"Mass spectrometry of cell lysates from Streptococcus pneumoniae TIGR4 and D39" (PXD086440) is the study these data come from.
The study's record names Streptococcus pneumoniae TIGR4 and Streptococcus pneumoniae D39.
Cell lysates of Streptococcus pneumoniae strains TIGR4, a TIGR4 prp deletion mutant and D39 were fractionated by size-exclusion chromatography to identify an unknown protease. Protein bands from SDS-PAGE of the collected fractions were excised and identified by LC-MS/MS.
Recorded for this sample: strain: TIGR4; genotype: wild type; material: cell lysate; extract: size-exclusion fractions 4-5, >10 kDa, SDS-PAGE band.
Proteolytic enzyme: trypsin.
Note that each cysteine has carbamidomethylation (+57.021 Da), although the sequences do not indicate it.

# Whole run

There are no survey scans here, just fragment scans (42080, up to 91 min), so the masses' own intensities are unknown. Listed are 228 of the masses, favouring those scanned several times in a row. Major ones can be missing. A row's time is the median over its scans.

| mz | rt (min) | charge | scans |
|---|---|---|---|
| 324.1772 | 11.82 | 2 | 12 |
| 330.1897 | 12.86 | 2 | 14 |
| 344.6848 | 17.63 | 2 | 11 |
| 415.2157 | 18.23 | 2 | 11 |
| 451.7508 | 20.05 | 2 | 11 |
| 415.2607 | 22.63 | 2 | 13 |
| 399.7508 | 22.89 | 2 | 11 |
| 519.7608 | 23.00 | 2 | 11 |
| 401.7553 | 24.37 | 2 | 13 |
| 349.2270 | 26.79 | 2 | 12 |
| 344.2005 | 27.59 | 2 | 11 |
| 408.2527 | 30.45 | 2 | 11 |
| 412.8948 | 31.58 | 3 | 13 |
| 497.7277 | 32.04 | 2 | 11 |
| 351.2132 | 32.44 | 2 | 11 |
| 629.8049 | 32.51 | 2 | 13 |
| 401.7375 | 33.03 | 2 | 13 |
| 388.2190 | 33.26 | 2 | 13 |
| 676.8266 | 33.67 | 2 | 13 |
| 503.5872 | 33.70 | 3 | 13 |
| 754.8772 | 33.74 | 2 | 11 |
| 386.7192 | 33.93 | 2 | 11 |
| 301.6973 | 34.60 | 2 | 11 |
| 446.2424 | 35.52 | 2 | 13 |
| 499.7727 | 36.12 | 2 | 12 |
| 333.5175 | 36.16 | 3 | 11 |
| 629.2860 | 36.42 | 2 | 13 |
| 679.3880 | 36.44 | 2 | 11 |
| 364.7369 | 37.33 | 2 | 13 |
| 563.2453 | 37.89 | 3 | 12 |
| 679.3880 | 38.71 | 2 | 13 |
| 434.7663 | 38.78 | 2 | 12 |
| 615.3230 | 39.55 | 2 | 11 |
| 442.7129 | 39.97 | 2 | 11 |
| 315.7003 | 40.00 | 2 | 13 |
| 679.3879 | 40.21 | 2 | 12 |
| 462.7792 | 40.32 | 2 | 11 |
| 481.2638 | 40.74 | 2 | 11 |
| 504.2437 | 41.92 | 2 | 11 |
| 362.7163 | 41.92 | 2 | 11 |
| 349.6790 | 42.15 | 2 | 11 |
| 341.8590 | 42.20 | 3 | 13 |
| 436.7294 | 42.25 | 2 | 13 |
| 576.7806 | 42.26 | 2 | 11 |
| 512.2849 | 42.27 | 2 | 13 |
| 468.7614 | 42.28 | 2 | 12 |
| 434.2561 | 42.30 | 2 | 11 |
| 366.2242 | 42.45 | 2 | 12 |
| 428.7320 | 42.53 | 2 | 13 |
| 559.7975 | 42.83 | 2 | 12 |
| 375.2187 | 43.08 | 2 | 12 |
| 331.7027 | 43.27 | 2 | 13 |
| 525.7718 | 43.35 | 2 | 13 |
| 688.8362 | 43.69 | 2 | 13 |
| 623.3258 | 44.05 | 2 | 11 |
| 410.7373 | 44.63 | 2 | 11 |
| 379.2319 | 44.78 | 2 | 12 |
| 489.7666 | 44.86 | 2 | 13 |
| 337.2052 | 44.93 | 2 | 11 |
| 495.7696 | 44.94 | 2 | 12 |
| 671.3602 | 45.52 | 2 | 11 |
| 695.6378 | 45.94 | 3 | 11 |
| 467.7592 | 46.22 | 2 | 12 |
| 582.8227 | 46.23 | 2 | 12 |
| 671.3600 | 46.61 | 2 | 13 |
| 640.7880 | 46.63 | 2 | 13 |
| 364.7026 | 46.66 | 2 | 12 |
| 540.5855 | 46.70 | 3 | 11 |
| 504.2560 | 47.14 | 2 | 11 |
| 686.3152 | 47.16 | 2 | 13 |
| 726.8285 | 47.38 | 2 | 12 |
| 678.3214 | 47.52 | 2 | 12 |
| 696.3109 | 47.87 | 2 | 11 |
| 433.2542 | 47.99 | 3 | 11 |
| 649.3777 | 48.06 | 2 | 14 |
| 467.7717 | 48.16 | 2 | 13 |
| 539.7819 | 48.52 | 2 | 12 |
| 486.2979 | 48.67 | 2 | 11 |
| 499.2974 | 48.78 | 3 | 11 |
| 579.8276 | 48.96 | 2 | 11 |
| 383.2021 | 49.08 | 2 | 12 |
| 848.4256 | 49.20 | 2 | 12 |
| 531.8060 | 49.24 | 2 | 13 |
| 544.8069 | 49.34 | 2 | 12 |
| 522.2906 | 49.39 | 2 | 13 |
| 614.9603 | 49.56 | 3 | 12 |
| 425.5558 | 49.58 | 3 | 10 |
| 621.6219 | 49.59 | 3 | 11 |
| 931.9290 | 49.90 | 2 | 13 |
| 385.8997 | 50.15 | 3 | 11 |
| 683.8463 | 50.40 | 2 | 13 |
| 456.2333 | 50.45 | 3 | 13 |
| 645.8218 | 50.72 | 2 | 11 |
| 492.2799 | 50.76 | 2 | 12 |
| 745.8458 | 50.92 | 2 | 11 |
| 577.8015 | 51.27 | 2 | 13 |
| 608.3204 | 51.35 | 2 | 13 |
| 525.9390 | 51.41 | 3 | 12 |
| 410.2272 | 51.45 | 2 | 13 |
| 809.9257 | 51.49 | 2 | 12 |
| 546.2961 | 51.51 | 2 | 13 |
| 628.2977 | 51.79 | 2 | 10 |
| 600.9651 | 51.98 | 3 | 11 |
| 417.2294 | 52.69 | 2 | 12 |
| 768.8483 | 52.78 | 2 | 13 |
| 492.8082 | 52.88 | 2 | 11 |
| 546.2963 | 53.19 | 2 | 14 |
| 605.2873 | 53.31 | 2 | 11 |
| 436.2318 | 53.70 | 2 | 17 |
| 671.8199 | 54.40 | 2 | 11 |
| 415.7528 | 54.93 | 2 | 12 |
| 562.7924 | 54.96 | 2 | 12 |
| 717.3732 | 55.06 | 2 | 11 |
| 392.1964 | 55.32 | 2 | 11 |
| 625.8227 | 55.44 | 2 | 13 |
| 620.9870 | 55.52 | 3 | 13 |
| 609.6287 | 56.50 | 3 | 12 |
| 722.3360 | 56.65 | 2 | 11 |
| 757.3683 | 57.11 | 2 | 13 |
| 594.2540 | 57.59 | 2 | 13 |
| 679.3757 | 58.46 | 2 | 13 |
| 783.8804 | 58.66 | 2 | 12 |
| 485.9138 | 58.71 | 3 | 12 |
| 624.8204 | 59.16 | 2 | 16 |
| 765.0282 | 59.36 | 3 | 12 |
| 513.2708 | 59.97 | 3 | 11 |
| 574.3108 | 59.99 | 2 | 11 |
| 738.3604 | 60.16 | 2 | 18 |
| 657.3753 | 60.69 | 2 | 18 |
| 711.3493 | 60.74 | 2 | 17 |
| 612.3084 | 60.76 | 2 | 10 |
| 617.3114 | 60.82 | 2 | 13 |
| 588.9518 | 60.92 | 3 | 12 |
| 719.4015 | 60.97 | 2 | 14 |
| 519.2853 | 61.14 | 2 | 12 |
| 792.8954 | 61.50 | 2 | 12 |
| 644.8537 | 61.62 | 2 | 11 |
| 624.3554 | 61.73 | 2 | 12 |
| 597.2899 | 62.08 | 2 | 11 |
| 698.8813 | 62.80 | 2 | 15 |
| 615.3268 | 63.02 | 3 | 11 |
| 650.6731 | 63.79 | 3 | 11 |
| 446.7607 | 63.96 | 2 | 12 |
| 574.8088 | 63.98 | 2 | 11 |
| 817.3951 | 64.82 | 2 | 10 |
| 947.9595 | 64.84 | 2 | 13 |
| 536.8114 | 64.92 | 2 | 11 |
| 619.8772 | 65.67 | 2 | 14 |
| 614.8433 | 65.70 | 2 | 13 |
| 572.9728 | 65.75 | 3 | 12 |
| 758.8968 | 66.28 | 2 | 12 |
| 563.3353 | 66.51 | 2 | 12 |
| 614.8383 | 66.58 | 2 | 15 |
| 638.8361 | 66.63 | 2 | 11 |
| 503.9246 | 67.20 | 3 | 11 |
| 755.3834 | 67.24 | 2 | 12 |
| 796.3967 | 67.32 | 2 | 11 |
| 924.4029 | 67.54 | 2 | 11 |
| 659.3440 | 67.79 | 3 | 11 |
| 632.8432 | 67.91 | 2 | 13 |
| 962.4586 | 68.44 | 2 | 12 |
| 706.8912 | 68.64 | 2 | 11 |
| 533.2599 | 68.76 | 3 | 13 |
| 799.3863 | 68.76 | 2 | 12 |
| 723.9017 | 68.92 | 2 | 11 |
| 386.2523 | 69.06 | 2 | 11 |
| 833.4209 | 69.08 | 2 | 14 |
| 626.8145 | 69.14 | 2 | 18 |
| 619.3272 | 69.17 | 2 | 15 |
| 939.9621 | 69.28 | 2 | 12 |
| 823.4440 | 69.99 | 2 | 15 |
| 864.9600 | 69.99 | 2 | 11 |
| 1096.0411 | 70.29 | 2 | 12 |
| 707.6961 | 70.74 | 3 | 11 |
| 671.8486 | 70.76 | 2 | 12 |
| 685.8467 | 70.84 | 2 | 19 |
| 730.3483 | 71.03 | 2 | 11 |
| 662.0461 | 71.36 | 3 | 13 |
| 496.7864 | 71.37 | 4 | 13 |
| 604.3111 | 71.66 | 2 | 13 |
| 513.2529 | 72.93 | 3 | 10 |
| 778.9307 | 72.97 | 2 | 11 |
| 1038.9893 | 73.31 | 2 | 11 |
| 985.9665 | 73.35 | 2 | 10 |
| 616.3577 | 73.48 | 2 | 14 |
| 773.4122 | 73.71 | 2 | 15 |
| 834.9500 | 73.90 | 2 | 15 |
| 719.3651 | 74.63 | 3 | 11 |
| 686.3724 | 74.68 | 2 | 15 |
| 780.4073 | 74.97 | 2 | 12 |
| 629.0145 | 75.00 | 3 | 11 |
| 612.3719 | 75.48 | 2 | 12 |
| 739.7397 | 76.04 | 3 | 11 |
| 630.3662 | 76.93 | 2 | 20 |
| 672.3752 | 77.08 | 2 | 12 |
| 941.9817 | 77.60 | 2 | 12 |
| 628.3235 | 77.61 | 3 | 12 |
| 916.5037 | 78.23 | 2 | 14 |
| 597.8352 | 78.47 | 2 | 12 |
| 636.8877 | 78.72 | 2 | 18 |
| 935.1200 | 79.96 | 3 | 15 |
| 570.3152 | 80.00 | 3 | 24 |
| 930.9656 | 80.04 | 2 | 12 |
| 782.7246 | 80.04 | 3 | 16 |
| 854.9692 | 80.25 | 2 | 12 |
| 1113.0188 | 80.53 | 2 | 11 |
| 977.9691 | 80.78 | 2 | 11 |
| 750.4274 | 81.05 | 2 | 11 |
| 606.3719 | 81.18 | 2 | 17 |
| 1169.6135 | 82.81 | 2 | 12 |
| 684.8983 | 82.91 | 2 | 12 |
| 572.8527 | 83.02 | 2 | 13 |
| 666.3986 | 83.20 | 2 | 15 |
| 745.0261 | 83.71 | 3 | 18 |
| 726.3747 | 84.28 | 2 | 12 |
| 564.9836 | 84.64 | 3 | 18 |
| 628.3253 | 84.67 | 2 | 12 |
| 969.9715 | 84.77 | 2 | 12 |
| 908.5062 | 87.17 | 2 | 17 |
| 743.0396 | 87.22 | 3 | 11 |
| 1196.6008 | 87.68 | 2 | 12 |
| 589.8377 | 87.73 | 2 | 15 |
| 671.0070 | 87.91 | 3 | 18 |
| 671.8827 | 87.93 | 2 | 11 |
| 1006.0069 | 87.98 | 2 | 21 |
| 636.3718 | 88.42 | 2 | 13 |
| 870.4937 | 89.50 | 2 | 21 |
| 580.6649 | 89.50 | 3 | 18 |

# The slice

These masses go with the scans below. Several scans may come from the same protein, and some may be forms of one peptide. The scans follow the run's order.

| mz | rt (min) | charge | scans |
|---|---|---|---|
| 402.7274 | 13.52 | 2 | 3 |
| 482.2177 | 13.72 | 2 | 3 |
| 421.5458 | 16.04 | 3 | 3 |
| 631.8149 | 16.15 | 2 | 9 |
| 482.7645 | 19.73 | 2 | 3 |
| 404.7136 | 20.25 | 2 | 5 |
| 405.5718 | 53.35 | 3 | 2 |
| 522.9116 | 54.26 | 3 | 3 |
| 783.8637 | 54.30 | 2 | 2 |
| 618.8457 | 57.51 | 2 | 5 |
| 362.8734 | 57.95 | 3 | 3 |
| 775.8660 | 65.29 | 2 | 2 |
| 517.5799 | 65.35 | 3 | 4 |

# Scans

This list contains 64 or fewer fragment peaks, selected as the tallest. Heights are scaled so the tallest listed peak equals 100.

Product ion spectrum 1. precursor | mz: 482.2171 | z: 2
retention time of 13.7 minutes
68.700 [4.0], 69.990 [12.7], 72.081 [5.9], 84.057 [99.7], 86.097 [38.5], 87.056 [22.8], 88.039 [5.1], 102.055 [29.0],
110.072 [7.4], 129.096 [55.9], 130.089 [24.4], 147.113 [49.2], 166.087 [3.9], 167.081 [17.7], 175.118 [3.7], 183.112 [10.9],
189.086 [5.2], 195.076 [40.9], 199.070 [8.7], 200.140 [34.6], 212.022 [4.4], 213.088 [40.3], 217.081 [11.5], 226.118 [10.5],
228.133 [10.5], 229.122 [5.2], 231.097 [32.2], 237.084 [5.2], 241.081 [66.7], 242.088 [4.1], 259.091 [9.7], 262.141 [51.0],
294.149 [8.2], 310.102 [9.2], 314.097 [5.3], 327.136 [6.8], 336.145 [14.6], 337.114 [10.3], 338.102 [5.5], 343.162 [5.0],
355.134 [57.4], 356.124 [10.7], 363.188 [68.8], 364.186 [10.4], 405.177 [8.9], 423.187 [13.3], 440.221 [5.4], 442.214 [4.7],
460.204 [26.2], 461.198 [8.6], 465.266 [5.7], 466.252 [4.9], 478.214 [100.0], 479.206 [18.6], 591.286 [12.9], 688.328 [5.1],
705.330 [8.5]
Annotation:
147.113 → y1 +K
262.141 → y2 +D
363.188 → y3 +T
478.214 → y4 +D
705.330 → y6 +NI
259.091 → b2 +EE
460.204 → y4-H2O
241.081 → b2-H2O
102.055 → a1
231.097 → a2
189.086 → int DT-CO
199.070 → int DT-H2O
200.140 → int NI-CO
217.081 → int DT
228.133 → int NI
343.162 → int NID
86.097 → immonium L/I
87.056 → immonium N
88.039 → immonium D
Call: EENIDTDK
Assignment confidence: confident
From: UDP-N-acetylglucosamine 2-epimerase (cps4L, A0A0H2UNJ4)

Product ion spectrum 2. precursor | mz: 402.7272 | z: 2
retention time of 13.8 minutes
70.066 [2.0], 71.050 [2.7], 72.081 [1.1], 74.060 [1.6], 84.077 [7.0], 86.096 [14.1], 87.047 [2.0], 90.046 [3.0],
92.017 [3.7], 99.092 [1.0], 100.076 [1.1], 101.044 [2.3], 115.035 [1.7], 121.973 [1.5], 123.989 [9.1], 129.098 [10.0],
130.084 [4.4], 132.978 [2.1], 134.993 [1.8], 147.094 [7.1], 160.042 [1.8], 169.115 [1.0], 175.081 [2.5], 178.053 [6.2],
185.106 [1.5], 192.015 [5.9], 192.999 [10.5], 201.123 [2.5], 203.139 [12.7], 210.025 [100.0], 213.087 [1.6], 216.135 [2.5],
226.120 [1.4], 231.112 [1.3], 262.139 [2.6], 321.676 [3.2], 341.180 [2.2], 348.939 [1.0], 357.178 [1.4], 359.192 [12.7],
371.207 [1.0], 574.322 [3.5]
Annotation: none made
Call: no reliable match

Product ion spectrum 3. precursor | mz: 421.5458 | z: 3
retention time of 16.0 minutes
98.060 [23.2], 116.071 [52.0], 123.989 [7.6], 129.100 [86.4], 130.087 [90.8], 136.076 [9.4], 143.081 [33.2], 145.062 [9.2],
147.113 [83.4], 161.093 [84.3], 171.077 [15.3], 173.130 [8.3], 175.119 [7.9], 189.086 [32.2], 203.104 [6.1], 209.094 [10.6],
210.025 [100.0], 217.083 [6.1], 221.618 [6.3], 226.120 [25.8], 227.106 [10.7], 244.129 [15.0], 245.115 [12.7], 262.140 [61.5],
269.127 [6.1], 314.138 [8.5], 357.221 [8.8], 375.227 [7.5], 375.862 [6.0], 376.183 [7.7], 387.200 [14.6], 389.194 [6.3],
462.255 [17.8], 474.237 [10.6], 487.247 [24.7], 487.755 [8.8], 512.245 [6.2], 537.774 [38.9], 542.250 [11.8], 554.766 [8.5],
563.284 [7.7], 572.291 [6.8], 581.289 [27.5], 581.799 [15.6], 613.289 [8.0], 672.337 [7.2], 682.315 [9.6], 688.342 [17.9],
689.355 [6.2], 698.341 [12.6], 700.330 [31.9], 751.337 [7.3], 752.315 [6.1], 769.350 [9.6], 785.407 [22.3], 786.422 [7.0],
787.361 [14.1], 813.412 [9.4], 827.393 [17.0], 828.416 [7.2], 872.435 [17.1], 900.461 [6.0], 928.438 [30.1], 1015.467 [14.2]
Annotation:
147.113 → y1 +K
262.140 → y2 +D
375.227 → y3 +L
462.255 → y4 +S
688.342 → y6 +PE
487.247 → y8++ +ER
537.774 → y9++ +T
581.289 → y10++ +S
189.086 → b2 +TS
672.337 → b6
130.087 → y1-NH3
244.129 → y2-H2O
245.115 → y2-NH3
572.291 → y10-H2O++
171.077 → b2-H2O
161.093 → a2
217.083 → int ES
387.200 → int TER
512.245 → int ERPE
Call: TSTERPESLDK
Assignment confidence: confident
From: UDP-N-acetylglucosamine 2-epimerase (cps4L, A0A0H2UNJ4)

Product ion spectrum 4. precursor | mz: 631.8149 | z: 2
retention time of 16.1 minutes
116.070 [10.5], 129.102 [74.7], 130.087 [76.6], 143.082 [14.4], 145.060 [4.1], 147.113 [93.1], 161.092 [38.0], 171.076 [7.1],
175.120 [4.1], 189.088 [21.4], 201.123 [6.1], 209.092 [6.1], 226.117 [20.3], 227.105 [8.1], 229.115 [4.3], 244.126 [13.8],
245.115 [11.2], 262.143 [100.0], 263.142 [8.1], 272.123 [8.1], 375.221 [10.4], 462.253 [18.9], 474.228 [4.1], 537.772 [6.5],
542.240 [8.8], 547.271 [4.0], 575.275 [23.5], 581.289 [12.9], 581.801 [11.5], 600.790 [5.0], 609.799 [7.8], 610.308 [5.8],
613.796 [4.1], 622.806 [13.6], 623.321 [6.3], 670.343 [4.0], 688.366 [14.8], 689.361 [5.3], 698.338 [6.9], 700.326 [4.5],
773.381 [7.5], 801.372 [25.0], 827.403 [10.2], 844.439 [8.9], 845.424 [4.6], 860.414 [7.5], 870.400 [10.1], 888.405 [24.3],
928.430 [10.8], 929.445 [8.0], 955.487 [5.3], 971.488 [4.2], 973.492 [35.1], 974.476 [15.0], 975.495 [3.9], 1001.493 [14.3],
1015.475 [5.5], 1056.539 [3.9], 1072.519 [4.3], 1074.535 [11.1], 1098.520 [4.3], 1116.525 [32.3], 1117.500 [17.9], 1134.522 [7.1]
Same neutral mass as scan 3, at another charge and at about the same time. Recurring here: scan 3's b2, y1, y2, y3, y4, y9++ and y10++.
Annotation:
147.113 → y1 +K
262.143 → y2 +D
375.221 → y3 +L
462.253 → y4 +S
844.439 → y7 +RPE
973.492 → y8 +E
1074.535 → y9 +T
537.772 → y9++
581.289 → y10++ +S
189.088 → b2 +TS
575.275 → b5 +TER
801.372 → b7 +PE
888.405 → b8 +S
1001.493 → b9 +L
1116.525 → b10 +D
129.102 → y1-H2O
130.087 → y1-NH3
244.126 → y2-H2O
245.115 → y2-NH3
670.343 → y6-H2O
955.487 → y8-H2O
1056.539 → y9-H2O
171.076 → b2-H2O
272.123 → b3-H2O
870.400 → b8-H2O
1098.520 → b10-H2O
161.092 → a2
773.381 → a7
860.414 → a8
622.806 → prec-H2O++
201.123 → int SL
474.228 → int STER
Call: TSTERPESLDK
Assignment confidence: confident
From: UDP-N-acetylglucosamine 2-epimerase (cps4L, A0A0H2UNJ4)

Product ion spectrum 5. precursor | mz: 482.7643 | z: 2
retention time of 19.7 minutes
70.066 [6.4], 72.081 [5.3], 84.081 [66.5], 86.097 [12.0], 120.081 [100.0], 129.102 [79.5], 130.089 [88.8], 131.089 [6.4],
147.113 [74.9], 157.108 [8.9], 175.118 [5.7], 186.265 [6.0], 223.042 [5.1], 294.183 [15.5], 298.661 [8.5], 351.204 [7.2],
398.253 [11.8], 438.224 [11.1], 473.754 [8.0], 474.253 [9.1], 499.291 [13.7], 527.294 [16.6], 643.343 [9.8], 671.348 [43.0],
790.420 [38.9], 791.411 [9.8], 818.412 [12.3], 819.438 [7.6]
Annotation:
147.113 → y1 +K
294.183 → y2 +F
351.204 → y3 +G
398.253 → b3 +RLQ
527.294 → b4 +E
671.348 → b6 +SG
818.412 → b7 +F
129.102 → y1-H2O
130.089 → y1-NH3
790.420 → y7-H2O
298.661 → b5-H2O++
473.754 → prec-H2O++
474.253 → prec-NH3++
84.081 → immonium K-NH3
86.097 → immonium L/I
120.081 → immonium F
Call: RLQESGFK
Assignment confidence: confident
From: UDP-N-acetylglucosamine 2-epimerase (cps4L, A0A0H2UNJ4)

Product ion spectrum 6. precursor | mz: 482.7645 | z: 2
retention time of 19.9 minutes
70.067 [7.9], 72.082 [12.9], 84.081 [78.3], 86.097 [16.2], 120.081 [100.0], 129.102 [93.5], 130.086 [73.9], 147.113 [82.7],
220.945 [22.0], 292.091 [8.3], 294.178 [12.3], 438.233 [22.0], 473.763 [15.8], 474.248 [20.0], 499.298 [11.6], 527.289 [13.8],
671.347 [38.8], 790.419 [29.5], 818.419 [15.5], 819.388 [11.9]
Same precursor as scan 5 and at about the same time. Recurring here: scan 5's b4, b6, b7, y1 and y2.
Annotation:
147.113 → y1 +K
294.178 → y2 +F
438.233 → y4 +SG
527.289 → b4
671.347 → b6 +SG
818.419 → b7 +F
129.102 → y1-H2O
130.086 → y1-NH3
790.419 → y7-H2O
499.298 → a4
473.763 → prec-H2O++
474.248 → prec-NH3++
84.081 → immonium K-NH3
86.097 → immonium L/I
120.081 → immonium F
Call: RLQESGFK
Assignment confidence: probable
From: UDP-N-acetylglucosamine 2-epimerase (cps4L, A0A0H2UNJ4)

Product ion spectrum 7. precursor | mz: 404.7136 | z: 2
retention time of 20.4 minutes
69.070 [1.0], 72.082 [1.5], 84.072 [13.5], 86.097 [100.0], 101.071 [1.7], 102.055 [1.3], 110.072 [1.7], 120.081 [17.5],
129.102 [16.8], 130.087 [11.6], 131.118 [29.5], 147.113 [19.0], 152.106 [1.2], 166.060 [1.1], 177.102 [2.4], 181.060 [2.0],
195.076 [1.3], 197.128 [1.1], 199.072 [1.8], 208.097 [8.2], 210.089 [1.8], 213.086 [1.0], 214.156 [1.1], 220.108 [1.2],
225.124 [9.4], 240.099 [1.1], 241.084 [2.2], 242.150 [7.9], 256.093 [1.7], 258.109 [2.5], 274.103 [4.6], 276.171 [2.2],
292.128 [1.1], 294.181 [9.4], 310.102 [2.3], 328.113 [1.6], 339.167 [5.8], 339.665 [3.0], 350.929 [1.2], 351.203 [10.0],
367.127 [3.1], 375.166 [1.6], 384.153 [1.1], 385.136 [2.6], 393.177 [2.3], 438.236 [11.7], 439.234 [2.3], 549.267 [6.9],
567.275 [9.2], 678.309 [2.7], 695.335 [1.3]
Compared with scan 5, the neutral mass is about 156.10 Da lighter. The peaks in common include that scan's y1, y2 and y3. Moved by the same mass: that scan's b3 to 242.150 (b2 here).
Annotation:
147.113 → y1 +K
294.181 → y2 +F
351.203 → y3 +G
438.236 → y4 +S
567.275 → y5 +E
695.335 → y6 +Q
242.150 → b2 +LQ
129.102 → y1-H2O
130.087 → y1-NH3
276.171 → y2-H2O
549.267 → y5-H2O
678.309 → y6-NH3
339.167 → y6-H2O++
225.124 → b2-NH3
214.156 → a2
240.099 → int QE-H2O
256.093 → int ESG-H2O
258.109 → int QE
274.103 → int ESG
292.128 → int SGF
86.097 → immonium L/I
101.071 → immonium Q
102.055 → immonium E
120.081 → immonium F
Call: LQESGFK
Assignment confidence: confident
From: UDP-N-acetylglucosamine 2-epimerase (cps4L, A0A0H2UNJ4)

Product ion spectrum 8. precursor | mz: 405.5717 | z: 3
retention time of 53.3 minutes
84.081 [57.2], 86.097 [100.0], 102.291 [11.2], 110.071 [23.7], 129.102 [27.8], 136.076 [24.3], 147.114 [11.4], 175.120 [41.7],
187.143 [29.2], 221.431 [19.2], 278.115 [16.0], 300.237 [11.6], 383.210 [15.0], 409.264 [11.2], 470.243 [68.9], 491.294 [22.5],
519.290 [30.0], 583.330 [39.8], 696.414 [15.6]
Annotation:
175.120 → y1 +R
383.210 → y3 +AH
470.243 → y4 +S
583.330 → y5 +L
696.414 → y6 +L
519.290 → b5
491.294 → a5
84.081 → immonium K-NH3
86.097 → immonium L/I
110.071 → immonium H
136.076 → immonium Y
Call: KGGYILLSAHR
Assignment confidence: confident
From: UDP-N-acetylglucosamine 2-epimerase (cps4L, A0A0H2UNJ4)

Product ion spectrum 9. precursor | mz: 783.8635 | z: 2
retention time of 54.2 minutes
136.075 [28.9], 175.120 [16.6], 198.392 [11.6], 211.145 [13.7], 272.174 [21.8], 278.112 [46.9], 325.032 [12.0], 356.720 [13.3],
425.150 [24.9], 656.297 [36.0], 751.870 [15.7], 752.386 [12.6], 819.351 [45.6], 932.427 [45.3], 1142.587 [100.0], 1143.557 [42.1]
Annotation:
175.120 → y1 +R
272.174 → y2 +P
656.297 → y5 +SCH
819.351 → y6 +Y
932.427 → y7 +L
1142.587 → y9 +PI
278.112 → b2 +YN
425.150 → b3 +M[+15.9949]
751.870 → prec-CH4SO++
211.145 → int PI
136.075 → immonium Y
Call: YNM[+15.9949]PILYSCHPR
Assignment confidence: confident
From: UDP-N-acetylglucosamine 2-epimerase (cps4L, A0A0H2UNJ4)

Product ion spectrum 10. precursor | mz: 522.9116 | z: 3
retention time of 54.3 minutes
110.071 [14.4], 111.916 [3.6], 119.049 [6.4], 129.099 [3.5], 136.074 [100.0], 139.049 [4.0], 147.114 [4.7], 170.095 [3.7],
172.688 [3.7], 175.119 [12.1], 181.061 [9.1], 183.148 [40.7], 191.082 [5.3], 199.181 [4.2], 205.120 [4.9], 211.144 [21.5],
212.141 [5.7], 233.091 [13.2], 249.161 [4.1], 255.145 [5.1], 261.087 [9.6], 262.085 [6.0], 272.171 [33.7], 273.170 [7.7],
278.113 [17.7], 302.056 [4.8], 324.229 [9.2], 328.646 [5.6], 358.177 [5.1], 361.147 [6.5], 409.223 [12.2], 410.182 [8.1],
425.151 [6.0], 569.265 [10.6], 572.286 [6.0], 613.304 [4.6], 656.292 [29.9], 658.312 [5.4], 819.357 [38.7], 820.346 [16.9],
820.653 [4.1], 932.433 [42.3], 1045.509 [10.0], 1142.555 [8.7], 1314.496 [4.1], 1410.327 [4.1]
Same neutral mass as scan 9, in a different charge state and at about the same time. The peaks in common include that scan's b2, b3, y1, y2, y5, y6 and y7.
Annotation:
175.119 → y1 +R
272.171 → y2 +P
409.223 → y3 +H
205.120 → y3++
569.265 → y4 +C
656.292 → y5 +S
328.646 → y5++
819.357 → y6 +Y
410.182 → y6++
932.433 → y7 +L
1045.509 → y8 +I
1142.555 → y9 +P
278.113 → b2 +YN
425.151 → b3 +M[+15.9949]
255.145 → y2-NH3
261.087 → b2-NH3
361.147 → b3-CH4SO
183.148 → int PI-CO
211.144 → int PI
262.085 → int NM[+15.9949]
324.229 → int PIL
358.177 → int M[+15.9949]PI
110.071 → immonium H
136.074 → immonium Y
Call: YNM[+15.9949]PILYSCHPR
Assignment confidence: confident
From: UDP-N-acetylglucosamine 2-epimerase (cps4L, A0A0H2UNJ4)

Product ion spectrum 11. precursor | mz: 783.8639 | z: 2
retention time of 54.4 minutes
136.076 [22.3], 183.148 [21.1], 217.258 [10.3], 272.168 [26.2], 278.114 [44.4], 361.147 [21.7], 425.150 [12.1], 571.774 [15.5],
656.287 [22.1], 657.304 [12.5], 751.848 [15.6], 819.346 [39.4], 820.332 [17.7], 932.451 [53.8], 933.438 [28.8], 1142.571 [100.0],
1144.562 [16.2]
The same neutral mass as scan 10, at another charge and at about the same time. Recurring here: scan 10's b2, b3, y2, y5, y6, y7 and y9.
Annotation:
272.168 → y2 +PR
656.287 → y5 +SCH
819.346 → y6 +Y
932.451 → y7 +L
1142.571 → y9 +PI
278.114 → b2 +YN
425.150 → b3 +M[+15.9949]
361.147 → b3-CH4SO
136.076 → immonium Y
Call: YNM[+15.9949]PILYSCHPR
Assignment confidence: confident
From: UDP-N-acetylglucosamine 2-epimerase (cps4L, A0A0H2UNJ4)

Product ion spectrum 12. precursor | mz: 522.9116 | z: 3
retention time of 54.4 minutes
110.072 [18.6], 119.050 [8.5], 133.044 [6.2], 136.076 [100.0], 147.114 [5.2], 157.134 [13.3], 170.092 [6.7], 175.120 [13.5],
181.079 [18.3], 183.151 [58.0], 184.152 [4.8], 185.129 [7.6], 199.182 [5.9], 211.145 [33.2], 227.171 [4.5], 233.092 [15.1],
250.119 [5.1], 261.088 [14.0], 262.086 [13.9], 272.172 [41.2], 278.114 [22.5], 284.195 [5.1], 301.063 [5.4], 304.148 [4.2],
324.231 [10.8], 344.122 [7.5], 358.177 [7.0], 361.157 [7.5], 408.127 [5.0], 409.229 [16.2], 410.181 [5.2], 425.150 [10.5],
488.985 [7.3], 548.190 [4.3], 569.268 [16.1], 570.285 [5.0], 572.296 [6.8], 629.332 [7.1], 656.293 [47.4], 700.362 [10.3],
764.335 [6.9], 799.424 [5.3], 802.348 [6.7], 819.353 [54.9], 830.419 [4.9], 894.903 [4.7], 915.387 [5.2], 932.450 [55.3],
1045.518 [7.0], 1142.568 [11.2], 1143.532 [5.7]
The same precursor as scan 10 and at about the same time. Recurring here: scan 10's y3, y4, y5, y6, y6++, y7, y8 and y9.
Annotation:
175.120 → y1 +R
272.172 → y2 +P
409.229 → y3 +H
569.268 → y4 +C
656.293 → y5 +S
819.353 → y6 +Y
410.181 → y6++
932.450 → y7 +L
1045.518 → y8 +I
1142.568 → y9 +P
278.114 → b2 +YN
425.150 → b3 +M[+15.9949]
261.088 → b2-NH3
408.127 → b3-NH3
250.119 → a2
211.145 → int PI
262.086 → int NM[+15.9949]
324.231 → int PIL
358.177 → int M[+15.9949]PI
548.190 → int YSCH
110.072 → immonium H
133.044 → immonium C(cam)
136.076 → immonium Y
Call: YNM[+15.9949]PILYSCHPR
Assignment confidence: confident
From: UDP-N-acetylglucosamine 2-epimerase (cps4L, A0A0H2UNJ4)

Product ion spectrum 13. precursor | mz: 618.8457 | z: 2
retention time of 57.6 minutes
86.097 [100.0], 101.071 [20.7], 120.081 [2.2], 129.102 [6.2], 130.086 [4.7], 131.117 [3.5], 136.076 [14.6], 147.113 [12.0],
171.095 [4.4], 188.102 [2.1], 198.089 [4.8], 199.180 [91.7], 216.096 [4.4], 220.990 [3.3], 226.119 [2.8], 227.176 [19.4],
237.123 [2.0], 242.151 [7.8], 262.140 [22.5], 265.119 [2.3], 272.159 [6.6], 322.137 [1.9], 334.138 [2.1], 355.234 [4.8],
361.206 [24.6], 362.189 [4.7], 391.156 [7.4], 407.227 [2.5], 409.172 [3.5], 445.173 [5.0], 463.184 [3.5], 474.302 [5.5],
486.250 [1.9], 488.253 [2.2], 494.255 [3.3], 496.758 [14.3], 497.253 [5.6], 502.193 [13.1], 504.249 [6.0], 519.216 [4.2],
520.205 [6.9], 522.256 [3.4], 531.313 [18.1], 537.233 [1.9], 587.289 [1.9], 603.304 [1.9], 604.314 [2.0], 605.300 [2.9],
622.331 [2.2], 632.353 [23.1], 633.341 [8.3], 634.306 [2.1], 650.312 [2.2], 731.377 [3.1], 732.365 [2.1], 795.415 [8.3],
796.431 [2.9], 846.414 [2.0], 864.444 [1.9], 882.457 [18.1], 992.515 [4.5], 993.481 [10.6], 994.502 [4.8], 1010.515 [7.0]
Annotation:
147.113 → y1 +K
262.140 → y2 +D
361.206 → y3 +V
531.313 → y5 +GI
882.457 → y8 +SYT
1010.515 → y9 +Q
227.176 → b2 +II
355.234 → b3 +Q
129.102 → y1-H2O
130.086 → y1-NH3
864.444 → y8-H2O
993.481 → y9-NH3
496.758 → y9-H2O++
497.253 → y9-NH3++
199.180 → a2
188.102 → int QS-CO
198.089 → int QS-H2O
216.096 → int QS
237.123 → int YT-CO
242.151 → int IQ
265.119 → int YT
272.159 → int TGI
322.137 → int YTG
409.172 → int SYTG
86.097 → immonium L/I
101.071 → immonium Q
136.076 → immonium Y
Call: IIQSYTGIVDK
Assignment confidence: confident
From: UDP-N-acetylglucosamine 2-epimerase (cps4L, A0A0H2UNJ4)

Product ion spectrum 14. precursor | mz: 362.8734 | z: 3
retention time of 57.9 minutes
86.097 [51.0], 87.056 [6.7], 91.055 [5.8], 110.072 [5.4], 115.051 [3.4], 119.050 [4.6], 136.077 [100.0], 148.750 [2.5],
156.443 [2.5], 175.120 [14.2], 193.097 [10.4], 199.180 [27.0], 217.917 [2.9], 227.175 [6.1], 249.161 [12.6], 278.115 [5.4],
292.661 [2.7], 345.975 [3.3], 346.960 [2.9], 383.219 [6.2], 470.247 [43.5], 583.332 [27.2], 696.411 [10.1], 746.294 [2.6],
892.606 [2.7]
Against scan 8, this peptide measures about 128.09 Da lighter. Recurring here: that scan's y1, y3, y4, y5 and y6.
Annotation:
175.120 → y1 +R
383.219 → y3 +AH
470.247 → y4 +S
583.332 → y5 +L
696.411 → y6 +L
115.051 → b2 +GG
278.115 → b3 +Y
87.056 → a2
199.180 → int IL-CO
227.175 → int IL
86.097 → immonium L/I
110.072 → immonium H
136.077 → immonium Y
Call: GGYILLSAHR
Assignment confidence: confident
From: UDP-N-acetylglucosamine 2-epimerase (cps4L, A0A0H2UNJ4)

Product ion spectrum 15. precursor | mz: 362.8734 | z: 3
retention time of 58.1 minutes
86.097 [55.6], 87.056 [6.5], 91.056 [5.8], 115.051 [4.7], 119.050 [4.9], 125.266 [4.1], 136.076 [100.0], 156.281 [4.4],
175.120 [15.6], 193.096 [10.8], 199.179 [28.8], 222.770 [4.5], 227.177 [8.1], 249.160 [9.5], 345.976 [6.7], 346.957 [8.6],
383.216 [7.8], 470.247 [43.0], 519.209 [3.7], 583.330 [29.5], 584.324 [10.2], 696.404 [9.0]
Same precursor as scan 14 and at about the same time. The peaks in common include that scan's b2, y1, y3, y4, y5 and y6.
Annotation:
175.120 → y1 +R
383.216 → y3 +AH
470.247 → y4 +S
583.330 → y5 +L
696.404 → y6 +L
115.051 → b2 +GG
87.056 → a2
199.179 → int IL-CO
227.177 → int IL
86.097 → immonium L/I
136.076 → immonium Y
Call: GGYILLSAHR
Assignment confidence: confident
From: UDP-N-acetylglucosamine 2-epimerase (cps4L, A0A0H2UNJ4)

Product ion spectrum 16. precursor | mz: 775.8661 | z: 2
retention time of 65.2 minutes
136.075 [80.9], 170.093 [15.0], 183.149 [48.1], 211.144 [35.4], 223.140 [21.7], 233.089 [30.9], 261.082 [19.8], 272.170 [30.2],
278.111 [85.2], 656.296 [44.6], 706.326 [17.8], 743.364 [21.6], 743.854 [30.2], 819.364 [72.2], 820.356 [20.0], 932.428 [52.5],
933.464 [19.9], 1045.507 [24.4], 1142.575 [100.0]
Relative to scan 9, the neutral mass is about 15.99 Da lighter. The peaks in common include scan 9's b2, y2, y5, y6, y7 and y9.
Annotation:
272.170 → y2 +PR
656.296 → y5 +SCH
819.364 → y6 +Y
932.428 → y7 +L
1045.507 → y8 +I
1142.575 → y9 +P
278.111 → b2 +YN
261.082 → b2-NH3
183.149 → int PI-CO
211.144 → int PI
136.075 → immonium Y
Call: YNMPILYSCHPR
Assignment confidence: confident
From: UDP-N-acetylglucosamine 2-epimerase (cps4L, A0A0H2UNJ4)

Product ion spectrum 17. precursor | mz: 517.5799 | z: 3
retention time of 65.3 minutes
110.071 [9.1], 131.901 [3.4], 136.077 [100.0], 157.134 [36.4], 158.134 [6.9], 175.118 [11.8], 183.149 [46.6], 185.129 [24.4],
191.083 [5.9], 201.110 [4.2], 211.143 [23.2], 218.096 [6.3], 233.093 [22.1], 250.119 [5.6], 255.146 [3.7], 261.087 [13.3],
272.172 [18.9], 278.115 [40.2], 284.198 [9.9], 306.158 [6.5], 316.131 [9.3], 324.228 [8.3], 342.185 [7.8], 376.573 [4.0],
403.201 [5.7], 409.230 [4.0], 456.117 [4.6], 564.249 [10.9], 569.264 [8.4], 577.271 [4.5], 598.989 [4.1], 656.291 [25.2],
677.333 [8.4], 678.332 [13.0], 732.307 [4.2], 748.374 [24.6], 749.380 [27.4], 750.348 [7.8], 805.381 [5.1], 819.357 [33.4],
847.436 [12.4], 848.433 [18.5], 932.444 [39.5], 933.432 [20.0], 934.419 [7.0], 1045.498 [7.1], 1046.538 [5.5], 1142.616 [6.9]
The same neutral mass as scan 16, in a different charge state and at about the same time. Shared peaks include scan 16's b2, y2, y5, y6 and y7.
Annotation:
175.118 → y1 +R
272.172 → y2 +P
409.230 → y3 +H
569.264 → y4 +C
656.291 → y5 +S
819.357 → y6 +Y
932.444 → y7 +L
278.115 → b2 +YN
255.146 → y2-NH3
261.087 → b2-NH3
250.119 → a2
183.149 → int PI-CO
211.143 → int PI
324.228 → int PIL
342.185 → int MPI
110.071 → immonium H
136.077 → immonium Y
Call: YNMPILYSCHPR
Assignment confidence: confident
From: UDP-N-acetylglucosamine 2-epimerase (cps4L, A0A0H2UNJ4)
Likely co-fragmented peptide: ALVALEEMR (2+, m/z 516.28): b2 185.129, b3 284.198, y2 306.158, y4 564.249, y5 677.333, y7 847.436

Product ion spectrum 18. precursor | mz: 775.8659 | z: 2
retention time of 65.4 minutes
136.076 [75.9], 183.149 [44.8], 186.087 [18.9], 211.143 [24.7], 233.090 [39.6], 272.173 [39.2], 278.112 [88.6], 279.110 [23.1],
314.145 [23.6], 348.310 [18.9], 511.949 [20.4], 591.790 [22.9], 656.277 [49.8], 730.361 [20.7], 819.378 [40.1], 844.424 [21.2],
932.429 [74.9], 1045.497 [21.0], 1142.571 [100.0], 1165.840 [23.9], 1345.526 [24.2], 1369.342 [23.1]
Same precursor as scan 16 and at about the same time. Recurring here: that scan's b2, y2, y7 and y9.
Annotation:
272.173 → y2 +PR
932.429 → y7
1142.571 → y9 +PI
278.112 → b2 +YN
183.149 → int PI-CO
211.143 → int PI
136.076 → immonium Y
Call: YNMPILYSCHPR
Assignment confidence: probable
From: UDP-N-acetylglucosamine 2-epimerase (cps4L, A0A0H2UNJ4)

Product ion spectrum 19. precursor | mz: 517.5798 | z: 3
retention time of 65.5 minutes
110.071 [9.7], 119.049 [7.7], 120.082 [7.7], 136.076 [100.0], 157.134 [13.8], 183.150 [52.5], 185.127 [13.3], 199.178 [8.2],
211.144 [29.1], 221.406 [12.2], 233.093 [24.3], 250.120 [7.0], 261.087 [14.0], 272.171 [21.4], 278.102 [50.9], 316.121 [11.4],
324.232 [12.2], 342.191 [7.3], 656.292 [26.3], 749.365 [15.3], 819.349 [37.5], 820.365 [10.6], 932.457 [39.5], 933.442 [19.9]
The same neutral mass as scan 16, at another charge and at about the same time. Shared peaks include that scan's y2, y5 and y6.
Annotation:
272.171 → y2 +PR
656.292 → y5 +SCH
819.349 → y6 +Y
932.457 → y7 +L
261.087 → b2-NH3
250.120 → a2
183.150 → int PI-CO
211.144 → int PI
110.071 → immonium H
136.076 → immonium Y
Call: YNMPILYSCHPR
Assignment confidence: probable
From: UDP-N-acetylglucosamine 2-epimerase (cps4L, A0A0H2UNJ4)

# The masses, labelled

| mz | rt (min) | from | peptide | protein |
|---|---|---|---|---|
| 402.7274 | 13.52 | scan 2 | not assigned | - |
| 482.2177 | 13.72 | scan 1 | EENIDTDK | cps4L |
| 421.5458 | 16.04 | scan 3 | TSTERPESLDK | cps4L |
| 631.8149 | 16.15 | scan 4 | TSTERPESLDK | cps4L |
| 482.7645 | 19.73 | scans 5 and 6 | RLQESGFK | cps4L |
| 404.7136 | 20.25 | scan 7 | LQESGFK | cps4L |
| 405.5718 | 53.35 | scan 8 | KGGYILLSAHR | cps4L |
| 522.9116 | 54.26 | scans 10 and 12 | YNM[+15.9949]PILYSCHPR | cps4L |
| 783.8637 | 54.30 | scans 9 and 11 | YNM[+15.9949]PILYSCHPR | cps4L |
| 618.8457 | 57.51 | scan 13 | IIQSYTGIVDK | cps4L |
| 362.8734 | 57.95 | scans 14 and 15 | GGYILLSAHR | cps4L |
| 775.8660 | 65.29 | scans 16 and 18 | YNMPILYSCHPR | cps4L |
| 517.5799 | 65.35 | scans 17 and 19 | YNMPILYSCHPR | cps4L |

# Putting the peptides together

- Scans 1, 3, 4, 5, 6, 7, 8, 9, 10, 11, 12, 13, 14, 15, 16, 17, 18 and 19: 8 peptides of UDP-N-acetylglucosamine 2-epimerase (cps4L, A0A0H2UNJ4). These scans cover residues 210-228, 244-255, 259-266, 320-330 and 378-388 of its 394 residues.